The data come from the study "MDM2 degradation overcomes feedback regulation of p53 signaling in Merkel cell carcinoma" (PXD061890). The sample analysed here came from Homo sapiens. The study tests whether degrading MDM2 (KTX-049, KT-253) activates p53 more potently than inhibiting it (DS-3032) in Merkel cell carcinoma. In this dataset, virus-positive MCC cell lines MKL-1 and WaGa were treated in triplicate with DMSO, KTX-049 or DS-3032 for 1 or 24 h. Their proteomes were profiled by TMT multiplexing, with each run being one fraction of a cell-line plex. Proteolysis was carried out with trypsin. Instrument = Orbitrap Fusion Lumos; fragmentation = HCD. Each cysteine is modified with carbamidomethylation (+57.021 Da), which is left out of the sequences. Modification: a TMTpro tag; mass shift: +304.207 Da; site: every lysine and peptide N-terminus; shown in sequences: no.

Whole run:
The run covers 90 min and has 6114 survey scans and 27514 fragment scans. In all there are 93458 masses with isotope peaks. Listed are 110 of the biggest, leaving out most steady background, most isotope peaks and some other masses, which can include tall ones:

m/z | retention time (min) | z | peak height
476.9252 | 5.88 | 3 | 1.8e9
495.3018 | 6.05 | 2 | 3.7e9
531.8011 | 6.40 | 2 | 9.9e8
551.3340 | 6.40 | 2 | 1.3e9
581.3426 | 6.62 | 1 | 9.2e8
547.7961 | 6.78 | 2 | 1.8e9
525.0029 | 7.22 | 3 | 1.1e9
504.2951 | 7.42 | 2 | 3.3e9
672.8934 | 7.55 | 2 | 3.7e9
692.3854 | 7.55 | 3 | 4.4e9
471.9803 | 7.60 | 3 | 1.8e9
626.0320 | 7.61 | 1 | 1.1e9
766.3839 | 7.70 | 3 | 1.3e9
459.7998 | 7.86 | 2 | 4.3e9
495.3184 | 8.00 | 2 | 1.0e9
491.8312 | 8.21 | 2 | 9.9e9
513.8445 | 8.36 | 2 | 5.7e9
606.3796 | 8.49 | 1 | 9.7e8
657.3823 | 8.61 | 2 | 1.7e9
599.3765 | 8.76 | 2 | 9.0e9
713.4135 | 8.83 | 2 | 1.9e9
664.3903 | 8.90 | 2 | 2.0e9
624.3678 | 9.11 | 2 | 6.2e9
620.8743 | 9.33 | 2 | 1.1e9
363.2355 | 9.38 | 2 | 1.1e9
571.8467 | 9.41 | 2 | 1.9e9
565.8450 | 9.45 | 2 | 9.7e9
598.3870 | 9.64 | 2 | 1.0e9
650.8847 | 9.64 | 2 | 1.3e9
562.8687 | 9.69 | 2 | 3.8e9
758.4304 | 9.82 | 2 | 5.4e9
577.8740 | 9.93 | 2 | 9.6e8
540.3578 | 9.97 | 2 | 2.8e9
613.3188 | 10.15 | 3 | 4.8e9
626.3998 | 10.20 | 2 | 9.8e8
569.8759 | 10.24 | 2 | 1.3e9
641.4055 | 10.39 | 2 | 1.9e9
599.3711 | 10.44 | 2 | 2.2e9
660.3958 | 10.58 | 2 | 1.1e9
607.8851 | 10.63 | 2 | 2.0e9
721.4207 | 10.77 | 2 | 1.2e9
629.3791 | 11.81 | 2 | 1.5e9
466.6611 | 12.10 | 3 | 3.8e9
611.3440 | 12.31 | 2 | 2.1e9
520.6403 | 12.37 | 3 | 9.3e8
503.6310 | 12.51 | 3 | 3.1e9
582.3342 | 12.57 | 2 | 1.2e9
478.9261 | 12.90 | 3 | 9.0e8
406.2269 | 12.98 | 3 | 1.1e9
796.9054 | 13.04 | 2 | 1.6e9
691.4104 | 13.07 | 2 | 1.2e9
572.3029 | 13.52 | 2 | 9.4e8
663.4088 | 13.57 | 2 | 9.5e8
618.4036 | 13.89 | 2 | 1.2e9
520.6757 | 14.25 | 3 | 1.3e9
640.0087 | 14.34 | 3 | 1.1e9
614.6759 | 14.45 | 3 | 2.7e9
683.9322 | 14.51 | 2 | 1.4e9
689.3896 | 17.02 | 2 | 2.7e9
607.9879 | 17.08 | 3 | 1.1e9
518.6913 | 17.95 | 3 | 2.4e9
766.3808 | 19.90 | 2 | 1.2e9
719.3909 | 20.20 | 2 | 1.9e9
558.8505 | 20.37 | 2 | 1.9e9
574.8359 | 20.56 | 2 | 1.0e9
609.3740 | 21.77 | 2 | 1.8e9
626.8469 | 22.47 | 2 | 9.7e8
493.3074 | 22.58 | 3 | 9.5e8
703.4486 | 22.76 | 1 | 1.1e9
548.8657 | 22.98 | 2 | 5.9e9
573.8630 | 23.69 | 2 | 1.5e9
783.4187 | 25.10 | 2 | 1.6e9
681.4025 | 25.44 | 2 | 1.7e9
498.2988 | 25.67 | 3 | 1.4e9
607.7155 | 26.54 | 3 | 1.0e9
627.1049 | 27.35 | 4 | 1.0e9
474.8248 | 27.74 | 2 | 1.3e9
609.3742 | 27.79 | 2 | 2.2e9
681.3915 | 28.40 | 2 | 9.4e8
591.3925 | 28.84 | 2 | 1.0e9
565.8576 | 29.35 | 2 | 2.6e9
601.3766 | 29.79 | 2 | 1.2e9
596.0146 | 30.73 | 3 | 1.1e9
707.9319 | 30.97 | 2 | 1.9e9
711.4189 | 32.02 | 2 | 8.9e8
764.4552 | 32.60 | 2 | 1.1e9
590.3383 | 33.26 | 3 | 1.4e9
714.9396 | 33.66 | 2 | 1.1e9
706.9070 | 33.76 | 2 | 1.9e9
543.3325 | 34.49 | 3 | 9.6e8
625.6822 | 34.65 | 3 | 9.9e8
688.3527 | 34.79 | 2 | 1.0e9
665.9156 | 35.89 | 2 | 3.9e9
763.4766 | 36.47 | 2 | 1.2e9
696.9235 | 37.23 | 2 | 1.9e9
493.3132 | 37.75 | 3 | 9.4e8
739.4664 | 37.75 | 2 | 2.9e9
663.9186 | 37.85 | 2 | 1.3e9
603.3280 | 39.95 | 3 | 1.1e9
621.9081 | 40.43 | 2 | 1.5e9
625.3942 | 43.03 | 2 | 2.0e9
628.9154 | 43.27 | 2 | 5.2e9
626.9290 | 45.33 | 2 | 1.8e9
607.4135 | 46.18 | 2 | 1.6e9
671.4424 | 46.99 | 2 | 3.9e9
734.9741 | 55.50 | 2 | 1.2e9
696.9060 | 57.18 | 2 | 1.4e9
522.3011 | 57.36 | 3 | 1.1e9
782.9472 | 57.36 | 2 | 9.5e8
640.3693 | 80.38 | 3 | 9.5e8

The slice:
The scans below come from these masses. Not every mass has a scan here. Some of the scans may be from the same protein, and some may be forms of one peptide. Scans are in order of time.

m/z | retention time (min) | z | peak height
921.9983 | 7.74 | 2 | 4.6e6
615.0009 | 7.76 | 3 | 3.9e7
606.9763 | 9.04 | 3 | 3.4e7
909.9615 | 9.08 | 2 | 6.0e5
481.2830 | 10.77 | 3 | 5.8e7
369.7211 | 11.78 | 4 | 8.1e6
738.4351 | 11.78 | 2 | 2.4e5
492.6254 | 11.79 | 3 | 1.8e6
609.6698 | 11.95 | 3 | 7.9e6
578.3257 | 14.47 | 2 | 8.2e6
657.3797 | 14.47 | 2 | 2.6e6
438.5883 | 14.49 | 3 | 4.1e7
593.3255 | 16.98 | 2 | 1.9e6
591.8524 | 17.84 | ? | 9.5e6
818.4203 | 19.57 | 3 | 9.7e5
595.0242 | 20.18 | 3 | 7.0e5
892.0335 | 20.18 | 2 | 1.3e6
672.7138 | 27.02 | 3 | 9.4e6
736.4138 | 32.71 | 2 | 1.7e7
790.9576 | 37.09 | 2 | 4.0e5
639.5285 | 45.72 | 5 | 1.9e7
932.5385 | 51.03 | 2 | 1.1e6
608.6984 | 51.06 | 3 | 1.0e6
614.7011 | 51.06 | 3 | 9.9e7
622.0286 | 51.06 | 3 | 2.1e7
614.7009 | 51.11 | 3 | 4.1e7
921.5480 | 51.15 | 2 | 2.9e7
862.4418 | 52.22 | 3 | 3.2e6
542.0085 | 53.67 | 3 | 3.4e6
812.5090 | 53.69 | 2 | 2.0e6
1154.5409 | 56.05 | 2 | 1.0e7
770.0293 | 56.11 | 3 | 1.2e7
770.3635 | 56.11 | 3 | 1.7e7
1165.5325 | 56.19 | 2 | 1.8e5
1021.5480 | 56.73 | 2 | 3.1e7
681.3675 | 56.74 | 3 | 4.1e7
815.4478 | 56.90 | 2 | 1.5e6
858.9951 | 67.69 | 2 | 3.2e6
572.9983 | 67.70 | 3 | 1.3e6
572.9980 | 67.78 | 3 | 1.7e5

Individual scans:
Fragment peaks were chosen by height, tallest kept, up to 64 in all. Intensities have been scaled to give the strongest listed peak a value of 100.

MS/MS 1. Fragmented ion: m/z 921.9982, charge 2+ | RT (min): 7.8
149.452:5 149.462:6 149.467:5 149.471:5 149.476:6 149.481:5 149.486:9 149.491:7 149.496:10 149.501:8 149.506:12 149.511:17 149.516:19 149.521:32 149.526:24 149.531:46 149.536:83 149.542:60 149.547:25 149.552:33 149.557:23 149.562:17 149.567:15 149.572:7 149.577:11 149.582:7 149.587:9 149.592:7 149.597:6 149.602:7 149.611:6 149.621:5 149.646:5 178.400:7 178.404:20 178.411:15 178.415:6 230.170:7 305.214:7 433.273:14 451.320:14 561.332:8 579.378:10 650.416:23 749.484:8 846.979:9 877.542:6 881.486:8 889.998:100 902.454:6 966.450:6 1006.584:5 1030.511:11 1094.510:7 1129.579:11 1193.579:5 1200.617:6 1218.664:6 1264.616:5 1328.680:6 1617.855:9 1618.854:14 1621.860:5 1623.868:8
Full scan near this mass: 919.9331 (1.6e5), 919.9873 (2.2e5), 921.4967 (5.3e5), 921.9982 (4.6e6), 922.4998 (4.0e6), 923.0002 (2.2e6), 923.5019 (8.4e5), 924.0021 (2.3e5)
Putative IDs:
  QQM[Oxidation]EEQVAQK (confidence 90%)
Source protein: Switch-associated protein 70 (SWAP70, Q9UH65)
Peak assignments:
tag ion 305.214
b1 433.273
y1 451.320
b2 561.332
y2 579.378
y3 650.416
y4 749.484
y5 877.542
parent-CH4SO(2+) 889.998
b5-CH4SO 902.454
b5 966.450
y6 1006.584
b6-CH4SO 1030.511
b6 1094.510
b7-CH4SO 1129.579
b7 1193.579
b8-CH4SO 1200.617
y8-CH4SO 1218.664
b8 1264.616
b9-CH4SO 1328.680

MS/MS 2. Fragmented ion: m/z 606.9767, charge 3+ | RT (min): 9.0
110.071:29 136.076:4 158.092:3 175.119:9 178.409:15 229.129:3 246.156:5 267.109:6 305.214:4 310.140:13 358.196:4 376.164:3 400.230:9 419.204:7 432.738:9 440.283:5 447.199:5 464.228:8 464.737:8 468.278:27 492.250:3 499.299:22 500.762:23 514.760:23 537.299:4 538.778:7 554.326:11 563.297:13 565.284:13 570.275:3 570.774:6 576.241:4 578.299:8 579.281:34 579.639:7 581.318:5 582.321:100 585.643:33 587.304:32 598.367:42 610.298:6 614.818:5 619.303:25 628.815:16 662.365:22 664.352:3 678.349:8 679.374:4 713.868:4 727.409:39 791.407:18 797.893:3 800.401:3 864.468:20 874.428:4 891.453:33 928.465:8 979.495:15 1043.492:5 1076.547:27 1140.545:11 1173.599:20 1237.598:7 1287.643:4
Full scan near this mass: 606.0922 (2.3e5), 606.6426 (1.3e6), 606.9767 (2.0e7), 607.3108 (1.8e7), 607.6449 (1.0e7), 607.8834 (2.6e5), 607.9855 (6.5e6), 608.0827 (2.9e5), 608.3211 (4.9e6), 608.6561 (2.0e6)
Putative IDs:
  YNPPDHEVVAM[Oxidation]AR (confidence 99%)
Source protein: Bromodomain-containing protein 4 (BRD4, O60885) (or a close relative)
Peak assignments:
Imm-H 110.071
Imm-Y 136.076
y1-NH3 158.092
y1 175.119
y2-NH3 229.129
y2 246.156
int. HE 267.109
tag ion 305.214
int. PPD 310.140
y3-NH3 376.164
y4-CH4SO 400.230
y8-CH4SO(2+) 432.738
a1 440.283
y4-NH3 447.199
y4 464.228
y8(2+) 464.737
b1 468.278
y5-CH4SO 499.299
b6(2+) 514.760
y10-CH4SO(2+) 538.778
a2 554.326
y5 563.297
b7-H2O(2+) 570.275
y10(2+) 570.774
int. PPDHE 576.241
b7(2+) 579.281
b2 582.321
parent-CH4SO(3+) 585.643
y11-CH4SO(2+) 587.304
y6-CH4SO 598.367
y11-H2O(2+) 610.298
y11(2+) 619.303
b8(2+) 628.815
y6 662.365
b9(2+) 678.349
b3 679.374
b10(2+) 713.868
y7-CH4SO 727.409
y7 791.407
y8-CH4SO 864.468
b5-NH3 874.428
b5 891.453
y8 928.465
y9-CH4SO 979.495
y9 1043.492
y10-CH4SO 1076.547
y10 1140.545
y11-CH4SO 1173.599
y11 1237.598
y12-CH4SO 1287.643

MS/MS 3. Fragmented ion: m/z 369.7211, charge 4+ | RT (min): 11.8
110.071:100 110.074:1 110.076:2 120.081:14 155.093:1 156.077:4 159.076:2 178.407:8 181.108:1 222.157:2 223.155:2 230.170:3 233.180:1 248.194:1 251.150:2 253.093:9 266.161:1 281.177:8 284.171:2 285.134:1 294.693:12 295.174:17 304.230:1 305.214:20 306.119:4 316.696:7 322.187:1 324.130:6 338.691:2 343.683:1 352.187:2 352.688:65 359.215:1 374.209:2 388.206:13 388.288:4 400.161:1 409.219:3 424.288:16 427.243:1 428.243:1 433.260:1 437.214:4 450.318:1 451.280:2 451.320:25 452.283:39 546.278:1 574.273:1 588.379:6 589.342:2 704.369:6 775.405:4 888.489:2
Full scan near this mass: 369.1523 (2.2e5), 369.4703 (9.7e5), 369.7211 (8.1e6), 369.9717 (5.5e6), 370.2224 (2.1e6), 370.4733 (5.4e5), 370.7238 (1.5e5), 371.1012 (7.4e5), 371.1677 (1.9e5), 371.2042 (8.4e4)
Putative IDs:
  FHDALHK (confidence 99%)
Source protein: DNA ligase 4 (LIG4, P49917)
Peak assignments:
Imm-H 110.071
Imm-F 120.081
int. LH-CO 223.155
int. LH 251.150
int. HD 253.093
y2(2+) 294.693
b2(2+) 295.174
tag ion 305.214
int. ALH 322.187
int. HDA 324.130
b3-H2O(2+) 343.683
b3(2+) 352.688
b4(2+) 388.206
a1 424.288
int. HDAL 437.214
y1 451.320
b1 452.283
y2 588.379
b2 589.342
b3 704.369
b4 775.405
b5 888.489

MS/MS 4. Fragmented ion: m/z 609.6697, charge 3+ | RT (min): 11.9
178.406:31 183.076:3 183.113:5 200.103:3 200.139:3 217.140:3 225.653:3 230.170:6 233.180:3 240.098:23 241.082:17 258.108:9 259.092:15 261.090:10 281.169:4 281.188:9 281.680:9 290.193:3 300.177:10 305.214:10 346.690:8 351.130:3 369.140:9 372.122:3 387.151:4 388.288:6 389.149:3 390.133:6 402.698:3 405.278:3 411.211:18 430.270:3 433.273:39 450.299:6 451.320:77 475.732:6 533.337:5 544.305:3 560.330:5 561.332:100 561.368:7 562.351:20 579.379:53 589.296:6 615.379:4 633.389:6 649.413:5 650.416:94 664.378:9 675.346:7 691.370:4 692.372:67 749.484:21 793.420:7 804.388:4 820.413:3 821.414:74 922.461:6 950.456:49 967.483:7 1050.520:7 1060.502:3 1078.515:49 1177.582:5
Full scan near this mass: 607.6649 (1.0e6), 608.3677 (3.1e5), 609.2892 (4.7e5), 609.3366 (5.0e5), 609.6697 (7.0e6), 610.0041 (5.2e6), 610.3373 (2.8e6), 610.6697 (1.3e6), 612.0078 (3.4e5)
Against scan 1, the neutral mass is about 15.99 Da lighter. Shared peaks include that scan's b1, b2, y1, y2, y3 and y4. Moved by the same mass: scan 1's b5 to 950.456, b6 to 1078.515, b7 to 1177.582.
Putative IDs:
  QQMEEQVAQK (confidence 99%)
Source protein: Switch-associated protein 70 (SWAP70, Q9UH65)
Peak assignments:
int. AQ 200.103
int. EQ-H2O 240.098
int. EE-H2O 241.082
int. EQ 258.108
int. EE 259.092
int. ME 261.090
y2-NH3(2+) 281.680
y2(2+) 290.193
tag ion 305.214
int. EEQ-H2O 369.140
int. MEE-H2O 372.122
int. EEQ 387.151
int. QME 389.149
int. MEE 390.133
a1 405.278
b1 433.273
y1 451.320
a2 533.337
b2-NH3 544.305
b2 561.332
y2-H2O 561.368
y2-NH3 562.351
y2 579.379
y3-NH3 633.389
y3 650.416
a3 664.378
b3-NH3 675.346
b3 692.372
y4 749.484
a4 793.420
b4-NH3 804.388
b4 821.414
a5 922.461
b5 950.456
a6 1050.520
b6-H2O 1060.502
b6 1078.515
b7 1177.582

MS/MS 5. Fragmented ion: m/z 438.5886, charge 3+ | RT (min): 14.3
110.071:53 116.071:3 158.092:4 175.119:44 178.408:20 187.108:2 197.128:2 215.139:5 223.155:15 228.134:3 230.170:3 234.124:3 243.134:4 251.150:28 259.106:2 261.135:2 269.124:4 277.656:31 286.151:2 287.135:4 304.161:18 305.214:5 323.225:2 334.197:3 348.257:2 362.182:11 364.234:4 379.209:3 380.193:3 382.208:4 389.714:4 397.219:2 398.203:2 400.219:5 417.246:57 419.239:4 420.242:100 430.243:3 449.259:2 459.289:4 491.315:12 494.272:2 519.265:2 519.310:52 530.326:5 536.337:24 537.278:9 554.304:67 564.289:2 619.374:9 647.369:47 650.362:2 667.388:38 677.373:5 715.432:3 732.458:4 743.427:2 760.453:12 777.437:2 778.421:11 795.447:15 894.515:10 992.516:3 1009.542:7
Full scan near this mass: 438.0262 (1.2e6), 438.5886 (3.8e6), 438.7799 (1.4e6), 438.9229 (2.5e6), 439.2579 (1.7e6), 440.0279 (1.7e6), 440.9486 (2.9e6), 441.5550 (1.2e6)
Putative IDs:
  DVQLHLER (confidence 99%)
Source protein: Transcription initiation factor TFIID subunit 12 (TAF12, Q16514)
Peak assignments:
Imm-H 110.071
y1-NH3 158.092
y1 175.119
int. LE-CO 215.139
int. LH-CO 223.155
int. VQ 228.134
int. LE 243.134
int. LH 251.150
y4(2+) 277.656
y2-H2O 286.151
y2-NH3 287.135
y2 304.161
tag ion 305.214
y5(2+) 334.197
int. HLE-H2O 362.182
int. LHL 364.234
int. QLH 379.209
int. HLE 380.193
y6-NH3(2+) 389.714
y3-NH3 400.219
y3 417.246
b1 420.242
b5(2+) 449.259
a2 491.315
b2 519.310
y4-NH3 537.278
y4 554.304
a3 619.374
b3 647.369
y5-NH3 650.362
y5 667.388
a4 732.458
b4-NH3 743.427
b4 760.453
y6-H2O 777.437
y6-NH3 778.421
y6 795.447
y7 894.515

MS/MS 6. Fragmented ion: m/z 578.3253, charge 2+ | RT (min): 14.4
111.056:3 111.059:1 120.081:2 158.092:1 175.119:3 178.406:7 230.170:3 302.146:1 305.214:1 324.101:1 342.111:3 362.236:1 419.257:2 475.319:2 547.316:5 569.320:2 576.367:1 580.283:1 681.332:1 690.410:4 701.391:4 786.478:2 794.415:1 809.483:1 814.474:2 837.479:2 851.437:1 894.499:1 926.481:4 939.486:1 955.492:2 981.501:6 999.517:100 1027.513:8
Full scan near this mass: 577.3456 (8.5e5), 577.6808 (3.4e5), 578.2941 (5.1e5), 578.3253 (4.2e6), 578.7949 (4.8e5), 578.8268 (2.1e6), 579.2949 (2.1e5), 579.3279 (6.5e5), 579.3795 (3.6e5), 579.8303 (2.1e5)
Putative IDs:
  GLTGGFGSR (confidence 90%)
Peak assignments:
Imm-F 120.081
y1-NH3 158.092
y1 175.119
y3-NH3 302.146
tag ion 305.214
b1 362.236
b2 475.319
parent-H2O(2+) 569.320
b3 576.367
y6 580.283
y7 681.332
b5 690.410
y8 794.415
a6 809.483
b6 837.479
b7 894.499

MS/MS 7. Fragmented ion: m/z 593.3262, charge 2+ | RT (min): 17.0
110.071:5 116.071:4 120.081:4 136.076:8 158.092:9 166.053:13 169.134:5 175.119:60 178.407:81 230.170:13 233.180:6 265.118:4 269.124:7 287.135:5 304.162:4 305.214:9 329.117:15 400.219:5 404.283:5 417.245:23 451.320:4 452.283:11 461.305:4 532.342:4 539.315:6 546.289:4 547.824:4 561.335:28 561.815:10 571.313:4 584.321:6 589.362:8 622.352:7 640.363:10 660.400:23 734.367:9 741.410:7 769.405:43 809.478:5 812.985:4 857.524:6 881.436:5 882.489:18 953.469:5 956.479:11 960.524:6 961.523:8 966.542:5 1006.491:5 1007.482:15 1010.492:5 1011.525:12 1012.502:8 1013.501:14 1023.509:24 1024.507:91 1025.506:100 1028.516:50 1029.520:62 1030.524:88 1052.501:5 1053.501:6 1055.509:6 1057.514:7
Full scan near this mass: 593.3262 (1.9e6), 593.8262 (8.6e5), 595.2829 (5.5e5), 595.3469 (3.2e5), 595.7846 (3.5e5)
Putative IDs:
  FSTELER (confidence 99%)
Source protein: Switch-associated protein 70 (SWAP70, Q9UH65)
Peak assignments:
Imm-F 120.081
y1-NH3 158.092
y1 175.119
y2-NH3 287.135
y2 304.162
tag ion 305.214
y3-NH3 400.219
y3 417.245
b1 452.283
b2 539.315
y4 546.289
parent-H2O(2+) 584.321
b3-H2O 622.352
b3 640.363
y6 734.367
a4 741.410
b4 769.405
b5 882.489
b6 1011.525

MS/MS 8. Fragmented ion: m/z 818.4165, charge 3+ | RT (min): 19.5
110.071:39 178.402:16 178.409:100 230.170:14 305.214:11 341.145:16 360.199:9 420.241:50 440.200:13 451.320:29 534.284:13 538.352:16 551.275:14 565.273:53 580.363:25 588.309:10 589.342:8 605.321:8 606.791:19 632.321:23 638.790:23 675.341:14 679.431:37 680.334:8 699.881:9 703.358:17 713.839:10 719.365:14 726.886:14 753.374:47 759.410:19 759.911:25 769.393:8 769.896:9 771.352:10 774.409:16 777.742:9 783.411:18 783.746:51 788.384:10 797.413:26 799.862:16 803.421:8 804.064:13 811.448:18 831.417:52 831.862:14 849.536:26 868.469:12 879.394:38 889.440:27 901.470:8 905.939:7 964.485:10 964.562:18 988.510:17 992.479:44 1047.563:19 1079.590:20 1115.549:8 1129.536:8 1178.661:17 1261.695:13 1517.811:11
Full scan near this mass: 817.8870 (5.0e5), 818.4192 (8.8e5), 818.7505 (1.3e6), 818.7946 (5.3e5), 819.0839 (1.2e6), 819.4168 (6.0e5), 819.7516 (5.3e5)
Putative IDs:
  NDANCIHM[Oxidation]VDNGIVEK (confidence 95%)
Source protein: Rap1 GTPase-GDP dissociation stimulator 1 (RAP1GDS1, P52306)
Peak assignments:
Imm-H 110.071
tag ion 305.214
y1 451.320
b2 534.284
b7(2+) 565.273
y2 580.363
y8(2+) 589.342
b3 605.321
b8(2+) 638.790
y3 679.431
b4 719.365
y5 849.536
b5 879.394
a6 964.485
b6 992.479
b7 1129.536

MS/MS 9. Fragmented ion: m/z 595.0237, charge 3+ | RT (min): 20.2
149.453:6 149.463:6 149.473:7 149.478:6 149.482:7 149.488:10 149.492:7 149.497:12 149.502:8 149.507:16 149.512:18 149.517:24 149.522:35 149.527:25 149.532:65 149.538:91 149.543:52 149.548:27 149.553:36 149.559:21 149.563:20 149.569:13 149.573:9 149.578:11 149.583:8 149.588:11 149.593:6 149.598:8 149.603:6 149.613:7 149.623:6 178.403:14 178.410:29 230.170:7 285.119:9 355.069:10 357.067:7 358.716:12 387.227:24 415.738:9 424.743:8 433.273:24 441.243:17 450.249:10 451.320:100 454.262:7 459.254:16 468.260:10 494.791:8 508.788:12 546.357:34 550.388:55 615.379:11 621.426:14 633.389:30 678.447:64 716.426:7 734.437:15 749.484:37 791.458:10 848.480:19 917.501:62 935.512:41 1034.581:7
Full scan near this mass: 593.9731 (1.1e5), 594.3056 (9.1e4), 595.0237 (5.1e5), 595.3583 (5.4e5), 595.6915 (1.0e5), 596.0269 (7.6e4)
Putative IDs:
  QLSTGGSVAGAVK (confidence 99%)
Source protein: Histone deacetylase 2 (HDAC2, Q92769)
Peak assignments:
b1 433.273
y1 451.320
b2 546.357
y2 550.388
b3-H2O 615.379
y3 621.426
b3 633.389
y4 678.447
b4-H2O 716.426
b4 734.437
y5 749.484
b5 791.458
b6 848.480
b7-H2O 917.501
b7 935.512
b8 1034.581

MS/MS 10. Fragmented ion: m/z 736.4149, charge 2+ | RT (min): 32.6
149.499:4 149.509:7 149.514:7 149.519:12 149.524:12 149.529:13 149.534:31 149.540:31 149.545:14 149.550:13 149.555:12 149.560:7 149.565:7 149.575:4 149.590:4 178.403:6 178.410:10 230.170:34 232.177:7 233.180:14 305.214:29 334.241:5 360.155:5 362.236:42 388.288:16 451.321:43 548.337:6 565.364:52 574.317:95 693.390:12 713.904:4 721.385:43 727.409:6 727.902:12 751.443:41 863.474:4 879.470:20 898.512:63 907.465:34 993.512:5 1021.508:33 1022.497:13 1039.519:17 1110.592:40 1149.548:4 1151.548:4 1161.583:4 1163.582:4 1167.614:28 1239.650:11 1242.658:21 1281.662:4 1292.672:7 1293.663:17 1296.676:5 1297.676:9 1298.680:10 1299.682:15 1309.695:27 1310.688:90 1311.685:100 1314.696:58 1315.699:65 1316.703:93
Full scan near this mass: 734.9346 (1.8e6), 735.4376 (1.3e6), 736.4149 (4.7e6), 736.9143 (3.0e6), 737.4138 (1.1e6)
Putative IDs:
  GPDFWNK (confidence 99%)
Source protein: Ufm1-specific protease 2 (UFSP2, Q9NUQ7)
Peak assignments:
tag ion 305.214
a1 334.241
int. PDF 360.155
b1 362.236
y1 451.321
y2-NH3 548.337
y2 565.364
b3 574.317
a4 693.390
b4 721.385
parent-H2O(2+) 727.409
parent-NH3(2+) 727.902
y3 751.443
a5 879.470
y4 898.512
b5 907.465
a6 993.512
b6 1021.508
y6 1110.592

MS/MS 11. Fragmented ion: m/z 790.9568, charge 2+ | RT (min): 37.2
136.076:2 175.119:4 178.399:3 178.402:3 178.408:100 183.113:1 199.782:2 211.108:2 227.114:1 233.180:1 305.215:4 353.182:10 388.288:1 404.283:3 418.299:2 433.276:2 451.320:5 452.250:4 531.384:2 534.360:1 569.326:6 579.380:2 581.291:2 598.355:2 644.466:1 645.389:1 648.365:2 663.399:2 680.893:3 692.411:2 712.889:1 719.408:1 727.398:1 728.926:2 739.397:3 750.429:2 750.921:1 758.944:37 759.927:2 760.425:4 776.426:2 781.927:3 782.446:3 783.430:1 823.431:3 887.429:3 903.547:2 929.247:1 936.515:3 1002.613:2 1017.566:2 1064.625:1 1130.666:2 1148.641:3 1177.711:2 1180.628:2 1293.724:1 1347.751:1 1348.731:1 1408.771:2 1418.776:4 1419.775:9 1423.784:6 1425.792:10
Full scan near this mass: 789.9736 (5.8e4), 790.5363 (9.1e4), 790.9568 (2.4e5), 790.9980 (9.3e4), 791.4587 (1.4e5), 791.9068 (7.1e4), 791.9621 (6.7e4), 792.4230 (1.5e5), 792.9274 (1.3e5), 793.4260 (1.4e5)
Putative IDs:
  QTNQLQYLLR (confidence 90%)
Source protein: Bromodomain-containing protein 4 (BRD4, O60885)
Peak assignments:
Imm-Y 136.076
y1 175.119
tag ion 305.215
b1 433.276
b3 648.365
y5 692.411
b4 776.426
parent-NH3(2+) 782.446
b6 1017.566
y9 1148.641
b7 1180.628
b8 1293.724

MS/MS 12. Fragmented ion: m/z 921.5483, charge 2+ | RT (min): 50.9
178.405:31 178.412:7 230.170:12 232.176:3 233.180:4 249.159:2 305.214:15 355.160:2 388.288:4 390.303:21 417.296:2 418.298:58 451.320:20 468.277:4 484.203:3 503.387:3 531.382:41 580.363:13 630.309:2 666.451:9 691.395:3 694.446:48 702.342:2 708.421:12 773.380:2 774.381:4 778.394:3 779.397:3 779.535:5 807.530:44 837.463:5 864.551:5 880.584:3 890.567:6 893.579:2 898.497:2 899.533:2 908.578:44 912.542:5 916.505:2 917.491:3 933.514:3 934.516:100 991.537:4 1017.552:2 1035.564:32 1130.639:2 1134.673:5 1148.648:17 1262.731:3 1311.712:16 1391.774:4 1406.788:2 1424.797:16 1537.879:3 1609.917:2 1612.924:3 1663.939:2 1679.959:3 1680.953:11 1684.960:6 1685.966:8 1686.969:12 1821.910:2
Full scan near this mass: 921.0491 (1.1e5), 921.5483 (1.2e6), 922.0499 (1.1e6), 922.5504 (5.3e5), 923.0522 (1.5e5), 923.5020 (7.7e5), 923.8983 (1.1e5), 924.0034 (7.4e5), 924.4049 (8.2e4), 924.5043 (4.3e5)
Putative IDs:
  ILYLTPEQEK (confidence 99%)
Source protein: Eukaryotic peptide chain release factor subunit 1 (ETF1, P62495)
Peak assignments:
tag ion 305.214
int. PEQ 355.160
a1 390.303
b1 418.298
y1 451.320
int. PEQE 484.203
a2 503.387
b2 531.382
y2 580.363
a3 666.451
y3-NH3 691.395
b3 694.446
y3 708.421
a4 779.535
b4 807.530
y4 837.463
a5 880.584
b5-H2O 890.567
b5 908.578
parent-H2O(2+) 912.542
y5-H2O 916.505
y5-NH3 917.491
y5 934.516
y6-H2O 1017.552
y6 1035.564
y7-H2O 1130.639
b7 1134.673
y7 1148.648
b8 1262.731
y8 1311.712
b9 1391.774
y9-H2O 1406.788
y9 1424.797

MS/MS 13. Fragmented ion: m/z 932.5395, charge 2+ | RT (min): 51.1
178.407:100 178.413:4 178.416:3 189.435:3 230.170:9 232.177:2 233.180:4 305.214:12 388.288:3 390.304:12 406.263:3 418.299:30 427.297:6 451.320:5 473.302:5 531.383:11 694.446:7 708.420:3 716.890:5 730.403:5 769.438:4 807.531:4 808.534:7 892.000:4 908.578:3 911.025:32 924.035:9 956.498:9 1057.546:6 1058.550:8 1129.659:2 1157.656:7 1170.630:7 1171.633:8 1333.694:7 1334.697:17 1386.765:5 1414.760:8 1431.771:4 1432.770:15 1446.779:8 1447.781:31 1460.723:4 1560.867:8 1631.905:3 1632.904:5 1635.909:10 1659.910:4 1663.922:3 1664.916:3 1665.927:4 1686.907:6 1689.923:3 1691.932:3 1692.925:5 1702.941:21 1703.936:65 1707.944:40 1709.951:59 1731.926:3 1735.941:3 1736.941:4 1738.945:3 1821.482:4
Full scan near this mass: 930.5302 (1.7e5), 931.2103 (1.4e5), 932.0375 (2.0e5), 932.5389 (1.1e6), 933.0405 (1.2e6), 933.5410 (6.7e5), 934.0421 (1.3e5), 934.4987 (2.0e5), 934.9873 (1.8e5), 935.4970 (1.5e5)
Against scan 12, the neutral mass is about 21.98 Da heavier. The peaks in common include scan 12's b1, b2, b3, b4, b5 and y1. Moved by the same mass: scan 12's y3 to 730.403, y5 to 956.498, y6 to 1057.546, y7 to 1170.630, y8 to 1333.694.
Putative IDs:
  ILYLTPEQEK + a sodium ion in place of a proton (+21.982 Da) (site open) (confidence 90%)
Source protein: Eukaryotic peptide chain release factor subunit 1 (ETF1, P62495)
Peak assignments:
tag ion 305.214
a1 390.304
b1 418.299
y1 451.320
b2 531.383
b3 694.446
y3 730.403
b4 807.531
b5 908.578
y5 956.498
y6 1057.546
y6 13C 1058.550
y7 1170.630
y7 13C 1171.633
y8 1333.694
y9 1446.779

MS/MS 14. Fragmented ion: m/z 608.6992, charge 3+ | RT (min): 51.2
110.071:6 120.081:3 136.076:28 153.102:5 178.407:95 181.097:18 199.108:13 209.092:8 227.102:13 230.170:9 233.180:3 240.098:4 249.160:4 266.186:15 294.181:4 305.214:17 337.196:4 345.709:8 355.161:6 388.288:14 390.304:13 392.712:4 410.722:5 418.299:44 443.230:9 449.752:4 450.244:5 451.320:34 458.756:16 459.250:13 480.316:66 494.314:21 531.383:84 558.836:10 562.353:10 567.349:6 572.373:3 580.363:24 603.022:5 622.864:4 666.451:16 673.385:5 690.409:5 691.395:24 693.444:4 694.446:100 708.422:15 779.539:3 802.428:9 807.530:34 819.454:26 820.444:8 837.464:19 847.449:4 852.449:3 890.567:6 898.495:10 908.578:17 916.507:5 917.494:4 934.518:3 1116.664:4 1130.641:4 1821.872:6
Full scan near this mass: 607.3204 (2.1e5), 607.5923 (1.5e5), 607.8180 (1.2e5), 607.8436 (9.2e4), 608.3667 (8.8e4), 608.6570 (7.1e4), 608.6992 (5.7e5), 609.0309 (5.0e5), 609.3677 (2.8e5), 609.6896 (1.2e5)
Putative IDs:
  ILYLTPE[Dehydrated]QEK (confidence 45%)
Source protein: Eukaryotic peptide chain release factor subunit 1 (ETF1, P62495), if the peptide is right
Peak assignments:
Imm-Y 136.076
int. PE[Dehydrated]-CO 181.097
int. TP 199.108
int. PE[Dehydrated] 209.092
int. E[Dehydrated]Q 240.098
tag ion 305.214
y3-H2O(2+) 345.709
a1 390.304
b1 418.299
y5-H2O(2+) 449.752
y5-NH3(2+) 450.244
y1 451.320
y5(2+) 458.756
b2 531.383
y2-H2O 562.353
y2 580.363
parent-NH3(3+) 603.022
a3 666.451
y3-H2O 690.409
y3-NH3 691.395
b3 694.446
y3 708.422
a4 779.539
y4-NH3 802.428
b4 807.530
y4 819.454
b5-H2O 890.567
y5-H2O 898.495
b5 908.578
y5 916.507
b7 1116.664
y7 1130.641

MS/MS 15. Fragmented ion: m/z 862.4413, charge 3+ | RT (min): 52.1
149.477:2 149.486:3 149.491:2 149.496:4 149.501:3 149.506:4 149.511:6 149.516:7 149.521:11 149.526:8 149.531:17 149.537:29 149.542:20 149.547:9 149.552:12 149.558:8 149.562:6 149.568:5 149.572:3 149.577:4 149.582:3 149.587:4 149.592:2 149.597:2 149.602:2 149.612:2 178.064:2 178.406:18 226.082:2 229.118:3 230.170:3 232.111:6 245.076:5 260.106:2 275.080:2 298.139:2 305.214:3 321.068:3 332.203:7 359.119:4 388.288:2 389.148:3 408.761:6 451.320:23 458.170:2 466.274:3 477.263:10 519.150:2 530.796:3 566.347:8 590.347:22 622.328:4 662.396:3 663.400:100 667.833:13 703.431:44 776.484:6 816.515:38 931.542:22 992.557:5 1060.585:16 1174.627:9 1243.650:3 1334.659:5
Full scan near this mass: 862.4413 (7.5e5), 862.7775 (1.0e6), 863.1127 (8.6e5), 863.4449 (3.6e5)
Putative IDs:
  GDILLDENCCVESLPDK (confidence 99%)
Source protein: Switch-associated protein 70 (SWAP70, Q9UH65)
Peak assignments:
int. DI 229.118
int. CV-CO 232.111
int. DE 245.076
int. CV 260.106
int. NC 275.080
tag ion 305.214
int. CC 321.068
y3(2+) 332.203
int. DEN 359.119
int. CVE 389.148
y1 451.320
b2 477.263
int. DENC 519.150
y2 566.347
b3 590.347
y3 663.400
b4 703.431
y4 776.484
b5 816.515
b6 931.542
y6 992.557
b7 1060.585
b8 1174.627
b9 1334.659

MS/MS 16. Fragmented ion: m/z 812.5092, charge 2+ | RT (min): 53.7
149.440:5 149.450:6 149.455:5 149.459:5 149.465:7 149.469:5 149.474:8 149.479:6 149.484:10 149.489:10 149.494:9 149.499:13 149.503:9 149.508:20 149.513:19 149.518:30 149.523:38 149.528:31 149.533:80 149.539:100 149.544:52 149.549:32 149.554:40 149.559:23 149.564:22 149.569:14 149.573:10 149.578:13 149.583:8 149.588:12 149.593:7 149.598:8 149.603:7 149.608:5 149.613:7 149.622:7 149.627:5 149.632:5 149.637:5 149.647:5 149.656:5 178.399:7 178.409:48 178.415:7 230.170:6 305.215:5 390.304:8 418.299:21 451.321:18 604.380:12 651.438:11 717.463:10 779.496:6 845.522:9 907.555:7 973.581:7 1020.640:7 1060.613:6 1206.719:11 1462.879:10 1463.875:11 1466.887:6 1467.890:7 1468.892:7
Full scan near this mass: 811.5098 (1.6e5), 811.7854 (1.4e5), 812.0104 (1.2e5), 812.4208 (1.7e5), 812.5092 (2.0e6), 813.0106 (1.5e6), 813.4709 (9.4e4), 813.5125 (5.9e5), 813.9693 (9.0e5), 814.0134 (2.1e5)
Putative IDs:
  LWLQQSIK (confidence 90%)
Source protein: Transcription factor E2F5 (E2F5, Q15329)
Peak assignments:
tag ion 305.215
a1 390.304
b1 418.299
y1 451.321
b2 604.380
y3 651.438
b3 717.463
y4 779.496
b4 845.522
y5 907.555
b5 973.581
y6 1020.640
b6 1060.613
y7 1206.719

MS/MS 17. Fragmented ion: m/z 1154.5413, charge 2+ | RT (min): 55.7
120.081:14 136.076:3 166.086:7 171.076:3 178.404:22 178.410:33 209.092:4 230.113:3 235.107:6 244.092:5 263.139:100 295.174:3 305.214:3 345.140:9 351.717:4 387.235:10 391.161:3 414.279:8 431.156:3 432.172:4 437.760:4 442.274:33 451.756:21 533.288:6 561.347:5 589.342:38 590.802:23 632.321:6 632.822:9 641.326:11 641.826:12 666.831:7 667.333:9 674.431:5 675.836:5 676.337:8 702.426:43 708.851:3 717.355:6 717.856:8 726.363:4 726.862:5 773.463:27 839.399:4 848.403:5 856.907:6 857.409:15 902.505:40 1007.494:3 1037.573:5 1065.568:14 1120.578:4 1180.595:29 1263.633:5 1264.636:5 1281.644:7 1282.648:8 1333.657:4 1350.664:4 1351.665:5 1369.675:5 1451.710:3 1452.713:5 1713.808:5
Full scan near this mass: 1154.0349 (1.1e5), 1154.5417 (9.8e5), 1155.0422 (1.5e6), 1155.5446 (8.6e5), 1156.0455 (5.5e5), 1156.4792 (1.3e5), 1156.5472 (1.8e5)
Putative IDs:
  HFIAEYDTSTQDFGEPF (confidence 99%)
Source protein: Isoform 2 of Periphilin-1 (PPHLN1, Q8NEY8-2)
Peak assignments:
Imm-F 120.081
Imm-Y 136.076
y1 166.086
int. TQ 230.113
int. QD 244.092
y2 263.139
tag ion 305.214
int. TQD 345.140
int. QDF 391.161
a1 414.279
int. STQD 432.172
b1 442.274
a2 561.347
b2 589.342
b8-H2O(2+) 632.321
b8-H2O(2+) 13C 632.822
b8(2+) 641.326
b8(2+) 13C 641.826
a3 674.431
b9-H2O(2+) 675.836
b9-H2O(2+) 13C 676.337
b3 702.426
b10-H2O(2+) 726.363
b10-H2O(2+) 13C 726.862
b4 773.463
b12(2+) 856.907
b5 902.505
a6 1037.573
b6 1065.568
b7 1180.595
b8-H2O 1263.633
b8-H2O 13C 1264.636
b8 1281.644
b8 13C 1282.648
b9-H2O 1350.664
b9-H2O 13C 1351.665
b10-H2O 1451.710
b10-H2O 13C 1452.713

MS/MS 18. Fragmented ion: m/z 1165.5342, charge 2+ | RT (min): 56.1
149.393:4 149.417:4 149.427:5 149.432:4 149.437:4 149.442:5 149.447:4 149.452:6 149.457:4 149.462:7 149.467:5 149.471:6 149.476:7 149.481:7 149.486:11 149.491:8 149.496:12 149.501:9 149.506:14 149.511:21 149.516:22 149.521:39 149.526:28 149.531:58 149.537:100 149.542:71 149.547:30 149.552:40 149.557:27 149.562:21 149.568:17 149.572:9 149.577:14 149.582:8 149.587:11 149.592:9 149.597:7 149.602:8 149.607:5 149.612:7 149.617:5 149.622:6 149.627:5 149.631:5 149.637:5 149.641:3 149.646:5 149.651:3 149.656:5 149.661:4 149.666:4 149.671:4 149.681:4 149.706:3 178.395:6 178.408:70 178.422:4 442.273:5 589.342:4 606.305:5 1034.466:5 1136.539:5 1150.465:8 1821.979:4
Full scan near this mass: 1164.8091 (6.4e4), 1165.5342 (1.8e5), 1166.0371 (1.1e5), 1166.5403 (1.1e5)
Putative IDs:
  HFIAEYDTSTQDFGEPF with a sodium ion in place of a proton (+21.982 Da); the site is not settled (confidence 35%)
Source protein: Isoform 2 of Periphilin-1 (PPHLN1, Q8NEY8-2), if the peptide is right
Peak assignments:
b1 442.273
b2 589.342
b15(2+) 1034.466
y10 1150.465

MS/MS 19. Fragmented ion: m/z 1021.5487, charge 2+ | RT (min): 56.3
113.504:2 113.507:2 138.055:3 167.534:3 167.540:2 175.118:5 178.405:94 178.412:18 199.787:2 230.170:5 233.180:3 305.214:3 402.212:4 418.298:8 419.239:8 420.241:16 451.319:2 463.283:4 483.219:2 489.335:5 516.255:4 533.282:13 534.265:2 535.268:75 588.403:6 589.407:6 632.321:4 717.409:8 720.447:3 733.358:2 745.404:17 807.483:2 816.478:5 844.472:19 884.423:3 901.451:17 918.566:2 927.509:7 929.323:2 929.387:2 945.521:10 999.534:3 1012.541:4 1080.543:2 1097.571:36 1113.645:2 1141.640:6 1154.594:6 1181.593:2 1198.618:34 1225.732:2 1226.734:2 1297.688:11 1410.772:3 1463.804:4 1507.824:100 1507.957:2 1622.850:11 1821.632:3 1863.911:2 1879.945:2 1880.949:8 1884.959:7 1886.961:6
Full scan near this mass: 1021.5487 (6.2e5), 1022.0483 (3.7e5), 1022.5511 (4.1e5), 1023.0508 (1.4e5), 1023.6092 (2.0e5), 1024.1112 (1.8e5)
Putative IDs:
  DDPLVTPVPAAENPFR (confidence 99%)
Source protein: Guanine nucleotide-binding protein G(I)/G(S)/G(O) subunit gamma-8 (GNG8, Q9UK08)
Peak assignments:
y1 175.118
tag ion 305.214
y3-NH3 402.212
y3 419.239
b1 420.241
int. PAAEN 483.219
y4-NH3 516.255
y4 533.282
b2 535.268
b3 632.321
a4 717.409
y6 733.358
b4 745.404
a5 816.478
b5 844.472
y8-NH3 884.423
y8 901.451
b6-H2O 927.509
b6 945.521
parent-H2O(2+) 1012.541
y10-NH3 1080.543
y10 1097.571
a8 1113.645
b8 1141.640
y11-NH3 1181.593
y11 1198.618
y12 1297.688
y13 1410.772
y14 1507.824
y15 1622.850

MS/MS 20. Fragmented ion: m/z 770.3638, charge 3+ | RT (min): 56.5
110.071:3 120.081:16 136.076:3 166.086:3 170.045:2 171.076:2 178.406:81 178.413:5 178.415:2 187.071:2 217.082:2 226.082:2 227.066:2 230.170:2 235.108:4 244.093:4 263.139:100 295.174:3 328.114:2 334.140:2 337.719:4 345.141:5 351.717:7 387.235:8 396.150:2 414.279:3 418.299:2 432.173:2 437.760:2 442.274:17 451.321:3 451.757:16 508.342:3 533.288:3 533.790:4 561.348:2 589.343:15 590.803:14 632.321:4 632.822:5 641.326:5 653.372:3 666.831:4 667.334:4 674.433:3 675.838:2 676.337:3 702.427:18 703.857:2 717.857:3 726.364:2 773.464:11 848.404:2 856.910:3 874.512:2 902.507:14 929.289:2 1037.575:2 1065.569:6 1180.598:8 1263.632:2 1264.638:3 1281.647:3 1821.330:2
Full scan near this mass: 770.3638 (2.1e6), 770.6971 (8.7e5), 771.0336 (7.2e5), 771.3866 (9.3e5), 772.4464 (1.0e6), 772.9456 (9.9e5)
Putative IDs:
  HFIAEYDTSTQDFGEPF as its M+1 isotope (confidence 99%)
Source protein: Isoform 2 of Periphilin-1 (PPHLN1, Q8NEY8-2)
Peak assignments:
Imm-H 110.071
Imm-F 120.081
Imm-Y 136.076
y1 166.086
int. GE 187.071
int. DT 217.082
int. QD 244.093
y2 263.139
b2(2+) 295.174
int. FGE 334.140
int. TQD 345.141
b3(2+) 351.717
b4(2+) 387.235
a1 414.279
int. STQD 432.173
b1 442.274
b5(2+) 451.757
b6(2+) 533.288
b6(2+) 13C 533.790
a2 561.348
b2 589.343
b7(2+) 590.803
b8-H2O(2+) 632.321
b8-H2O(2+) 13C 632.822
b8(2+) 641.326
a3 674.433
b9-H2O(2+) 675.838
b9-H2O(2+) 13C 676.337
b3 702.427
b10-H2O(2+) 726.364
b4 773.464
b12(2+) 856.910
a5 874.512
b5 902.507
a6 1037.575
b6 1065.569
b7 1180.598
b8-H2O 1263.632
b8-H2O 13C 1264.638
b8 1281.647

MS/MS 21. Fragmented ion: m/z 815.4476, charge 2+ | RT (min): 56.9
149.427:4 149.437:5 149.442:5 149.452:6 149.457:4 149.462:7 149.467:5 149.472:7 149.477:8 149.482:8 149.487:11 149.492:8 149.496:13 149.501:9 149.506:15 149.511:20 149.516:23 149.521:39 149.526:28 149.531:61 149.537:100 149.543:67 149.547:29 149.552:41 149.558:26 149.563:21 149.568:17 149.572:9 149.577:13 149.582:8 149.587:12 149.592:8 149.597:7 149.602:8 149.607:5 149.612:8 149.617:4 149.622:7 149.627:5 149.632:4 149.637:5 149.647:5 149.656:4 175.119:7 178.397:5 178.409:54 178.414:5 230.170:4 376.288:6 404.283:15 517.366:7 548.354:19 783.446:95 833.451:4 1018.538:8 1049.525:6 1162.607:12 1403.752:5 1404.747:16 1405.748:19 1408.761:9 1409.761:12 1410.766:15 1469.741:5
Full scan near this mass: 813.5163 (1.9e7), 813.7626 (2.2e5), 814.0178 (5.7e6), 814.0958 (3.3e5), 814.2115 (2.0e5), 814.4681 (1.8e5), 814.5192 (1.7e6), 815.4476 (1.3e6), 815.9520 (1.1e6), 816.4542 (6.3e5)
Putative IDs:
  VISESM[Oxidation]DILFR (confidence 90%)
Source protein: Ufm1-specific protease 2 (UFSP2, Q9NUQ7)
Peak assignments:
y1 175.119
a1 376.288
b1 404.283
b2 517.366
y4 548.354
parent-CH4SO(2+) 783.446
y7-CH4SO 833.451
b7-CH4SO 1018.538
y9-CH4SO 1049.525
y10-CH4SO 1162.607

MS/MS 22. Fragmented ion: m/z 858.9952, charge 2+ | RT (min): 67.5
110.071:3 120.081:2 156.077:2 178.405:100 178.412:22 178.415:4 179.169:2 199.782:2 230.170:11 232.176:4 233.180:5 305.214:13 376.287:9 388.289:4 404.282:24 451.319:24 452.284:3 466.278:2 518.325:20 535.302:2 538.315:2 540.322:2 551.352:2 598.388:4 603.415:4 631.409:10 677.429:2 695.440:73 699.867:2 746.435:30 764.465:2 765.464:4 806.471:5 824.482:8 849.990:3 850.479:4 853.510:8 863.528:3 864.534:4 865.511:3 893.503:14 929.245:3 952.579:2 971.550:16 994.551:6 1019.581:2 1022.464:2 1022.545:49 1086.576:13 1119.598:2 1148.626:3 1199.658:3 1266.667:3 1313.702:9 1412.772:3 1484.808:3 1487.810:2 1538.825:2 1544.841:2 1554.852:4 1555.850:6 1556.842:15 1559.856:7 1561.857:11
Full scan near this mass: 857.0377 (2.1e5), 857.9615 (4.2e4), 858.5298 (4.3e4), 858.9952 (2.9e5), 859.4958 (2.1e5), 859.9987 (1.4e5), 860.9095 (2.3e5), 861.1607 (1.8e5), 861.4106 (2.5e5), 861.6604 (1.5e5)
Putative IDs:
  VNIDFEPFK (confidence 99%)
Source protein: Eukaryotic peptide chain release factor subunit 1 (ETF1, P62495)
Peak assignments:
Imm-F 120.081
tag ion 305.214
a1 376.287
b1 404.282
y1 451.319
b2 518.325
y2 598.388
a3 603.415
b3 631.409
y3-H2O 677.429
y3 695.440
b4 746.435
y4-H2O 806.471
y4 824.482
parent-H2O(2+) 849.990
parent-NH3(2+) 850.479
a5 865.511
b5 893.503
y5 971.550
a6 994.551
b6 1022.545
y6 1086.576
b7 1119.598
y7 1199.658
b8 1266.667
y8 1313.702

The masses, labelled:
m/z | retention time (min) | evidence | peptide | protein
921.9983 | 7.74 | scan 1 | QQM[Oxidation]EEQVAQK | SWAP70
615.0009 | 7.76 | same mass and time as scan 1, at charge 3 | QQM[Oxidation]EEQVAQK | SWAP70
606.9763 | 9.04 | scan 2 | YNPPDHEVVAM[Oxidation]AR | BRD4 (or a close relative)
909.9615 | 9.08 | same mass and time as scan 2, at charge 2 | YNPPDHEVVAM[Oxidation]AR | BRD4 (or a close relative)
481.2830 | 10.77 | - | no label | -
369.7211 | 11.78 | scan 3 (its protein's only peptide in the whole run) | FHDALHK | LIG4 (rests on one peptide)
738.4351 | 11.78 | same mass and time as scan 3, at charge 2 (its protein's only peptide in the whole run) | FHDALHK | LIG4 (rests on one peptide)
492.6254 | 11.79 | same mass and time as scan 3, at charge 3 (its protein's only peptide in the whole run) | FHDALHK | LIG4 (rests on one peptide)
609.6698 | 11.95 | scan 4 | QQMEEQVAQK | SWAP70
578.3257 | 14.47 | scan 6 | GLTGGFGSR | -
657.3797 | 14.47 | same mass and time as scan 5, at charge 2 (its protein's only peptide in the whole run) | DVQLHLER | TAF12 (rests on one peptide)
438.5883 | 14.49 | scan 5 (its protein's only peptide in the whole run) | DVQLHLER | TAF12 (rests on one peptide)
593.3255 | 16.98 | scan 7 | FSTELER | SWAP70
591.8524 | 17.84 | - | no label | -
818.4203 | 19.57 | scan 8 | NDANCIHM[Oxidation]VDNGIVEK | RAP1GDS1
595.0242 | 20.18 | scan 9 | QLSTGGSVAGAVK | HDAC2
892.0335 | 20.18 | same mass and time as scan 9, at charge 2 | QLSTGGSVAGAVK | HDAC2
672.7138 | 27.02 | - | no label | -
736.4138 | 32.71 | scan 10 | GPDFWNK | UFSP2
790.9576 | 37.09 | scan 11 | QTNQLQYLLR | BRD4
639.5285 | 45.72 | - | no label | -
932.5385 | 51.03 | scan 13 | ILYLTPEQEK and a sodium ion in place of a proton (+21.982 Da), position not fixed by the fragments | ETF1
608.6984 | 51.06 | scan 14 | ILYLTPE[Dehydrated]QEK (only a guess) | ETF1, if the peptide is right
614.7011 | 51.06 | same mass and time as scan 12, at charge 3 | ILYLTPEQEK | ETF1
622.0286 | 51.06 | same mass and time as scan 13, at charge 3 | ILYLTPEQEK and a sodium ion in place of a proton (+21.982 Da), position not fixed by the fragments | ETF1
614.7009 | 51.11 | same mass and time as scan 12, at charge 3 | ILYLTPEQEK | ETF1
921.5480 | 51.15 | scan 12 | ILYLTPEQEK | ETF1
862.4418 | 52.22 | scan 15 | GDILLDENCCVESLPDK | SWAP70
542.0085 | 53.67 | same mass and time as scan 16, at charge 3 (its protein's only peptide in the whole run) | LWLQQSIK | E2F5 (rests on one peptide)
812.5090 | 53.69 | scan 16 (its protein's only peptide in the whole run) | LWLQQSIK | E2F5 (rests on one peptide)
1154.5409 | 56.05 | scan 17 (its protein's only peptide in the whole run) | HFIAEYDTSTQDFGEPF | PPHLN1 (rests on one peptide)
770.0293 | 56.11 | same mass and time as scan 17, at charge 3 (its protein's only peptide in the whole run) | HFIAEYDTSTQDFGEPF | PPHLN1 (rests on one peptide)
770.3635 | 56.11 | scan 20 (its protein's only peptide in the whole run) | HFIAEYDTSTQDFGEPF as its M+1 isotope | PPHLN1 (rests on one peptide)
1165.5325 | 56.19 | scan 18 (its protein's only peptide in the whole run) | HFIAEYDTSTQDFGEPF plus a sodium ion in place of a proton (+21.982 Da), site not determined (only a guess) | PPHLN1, if the peptide is right (rests on one peptide)
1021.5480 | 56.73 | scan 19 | DDPLVTPVPAAENPFR | GNG8
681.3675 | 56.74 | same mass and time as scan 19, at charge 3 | DDPLVTPVPAAENPFR | GNG8
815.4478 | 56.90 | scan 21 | VISESM[Oxidation]DILFR | UFSP2
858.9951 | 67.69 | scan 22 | VNIDFEPFK | ETF1
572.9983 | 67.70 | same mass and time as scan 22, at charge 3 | VNIDFEPFK | ETF1
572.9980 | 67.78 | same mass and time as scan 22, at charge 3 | VNIDFEPFK | ETF1

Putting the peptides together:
- Scans 1, 4, 7 and 15: 3 peptides of Switch-associated protein 70 (SWAP70, Q9UH65). These scans cover residues 252-268, 387-393 and 399-408 of its 585 residues.
- Scans 2 and 11: 2 peptides of Bromodomain-containing protein 4 (BRD4, O60885). These scans cover residues 59-68 and 432-444 of its 1362 residues. 1 of the peptides could also come from a close relative.
- Scans 10 and 21: 2 peptides of Ufm1-specific protease 2 (UFSP2, Q9NUQ7). These scans cover residues 2-12 and 448-454 of its 469 residues.
- Scans 12, 13 and 22: 2 peptides of Eukaryotic peptide chain release factor subunit 1 (ETF1, P62495). These scans cover residues 110-118 and 343-352 of its 437 residues. Scan 14 may belong here too.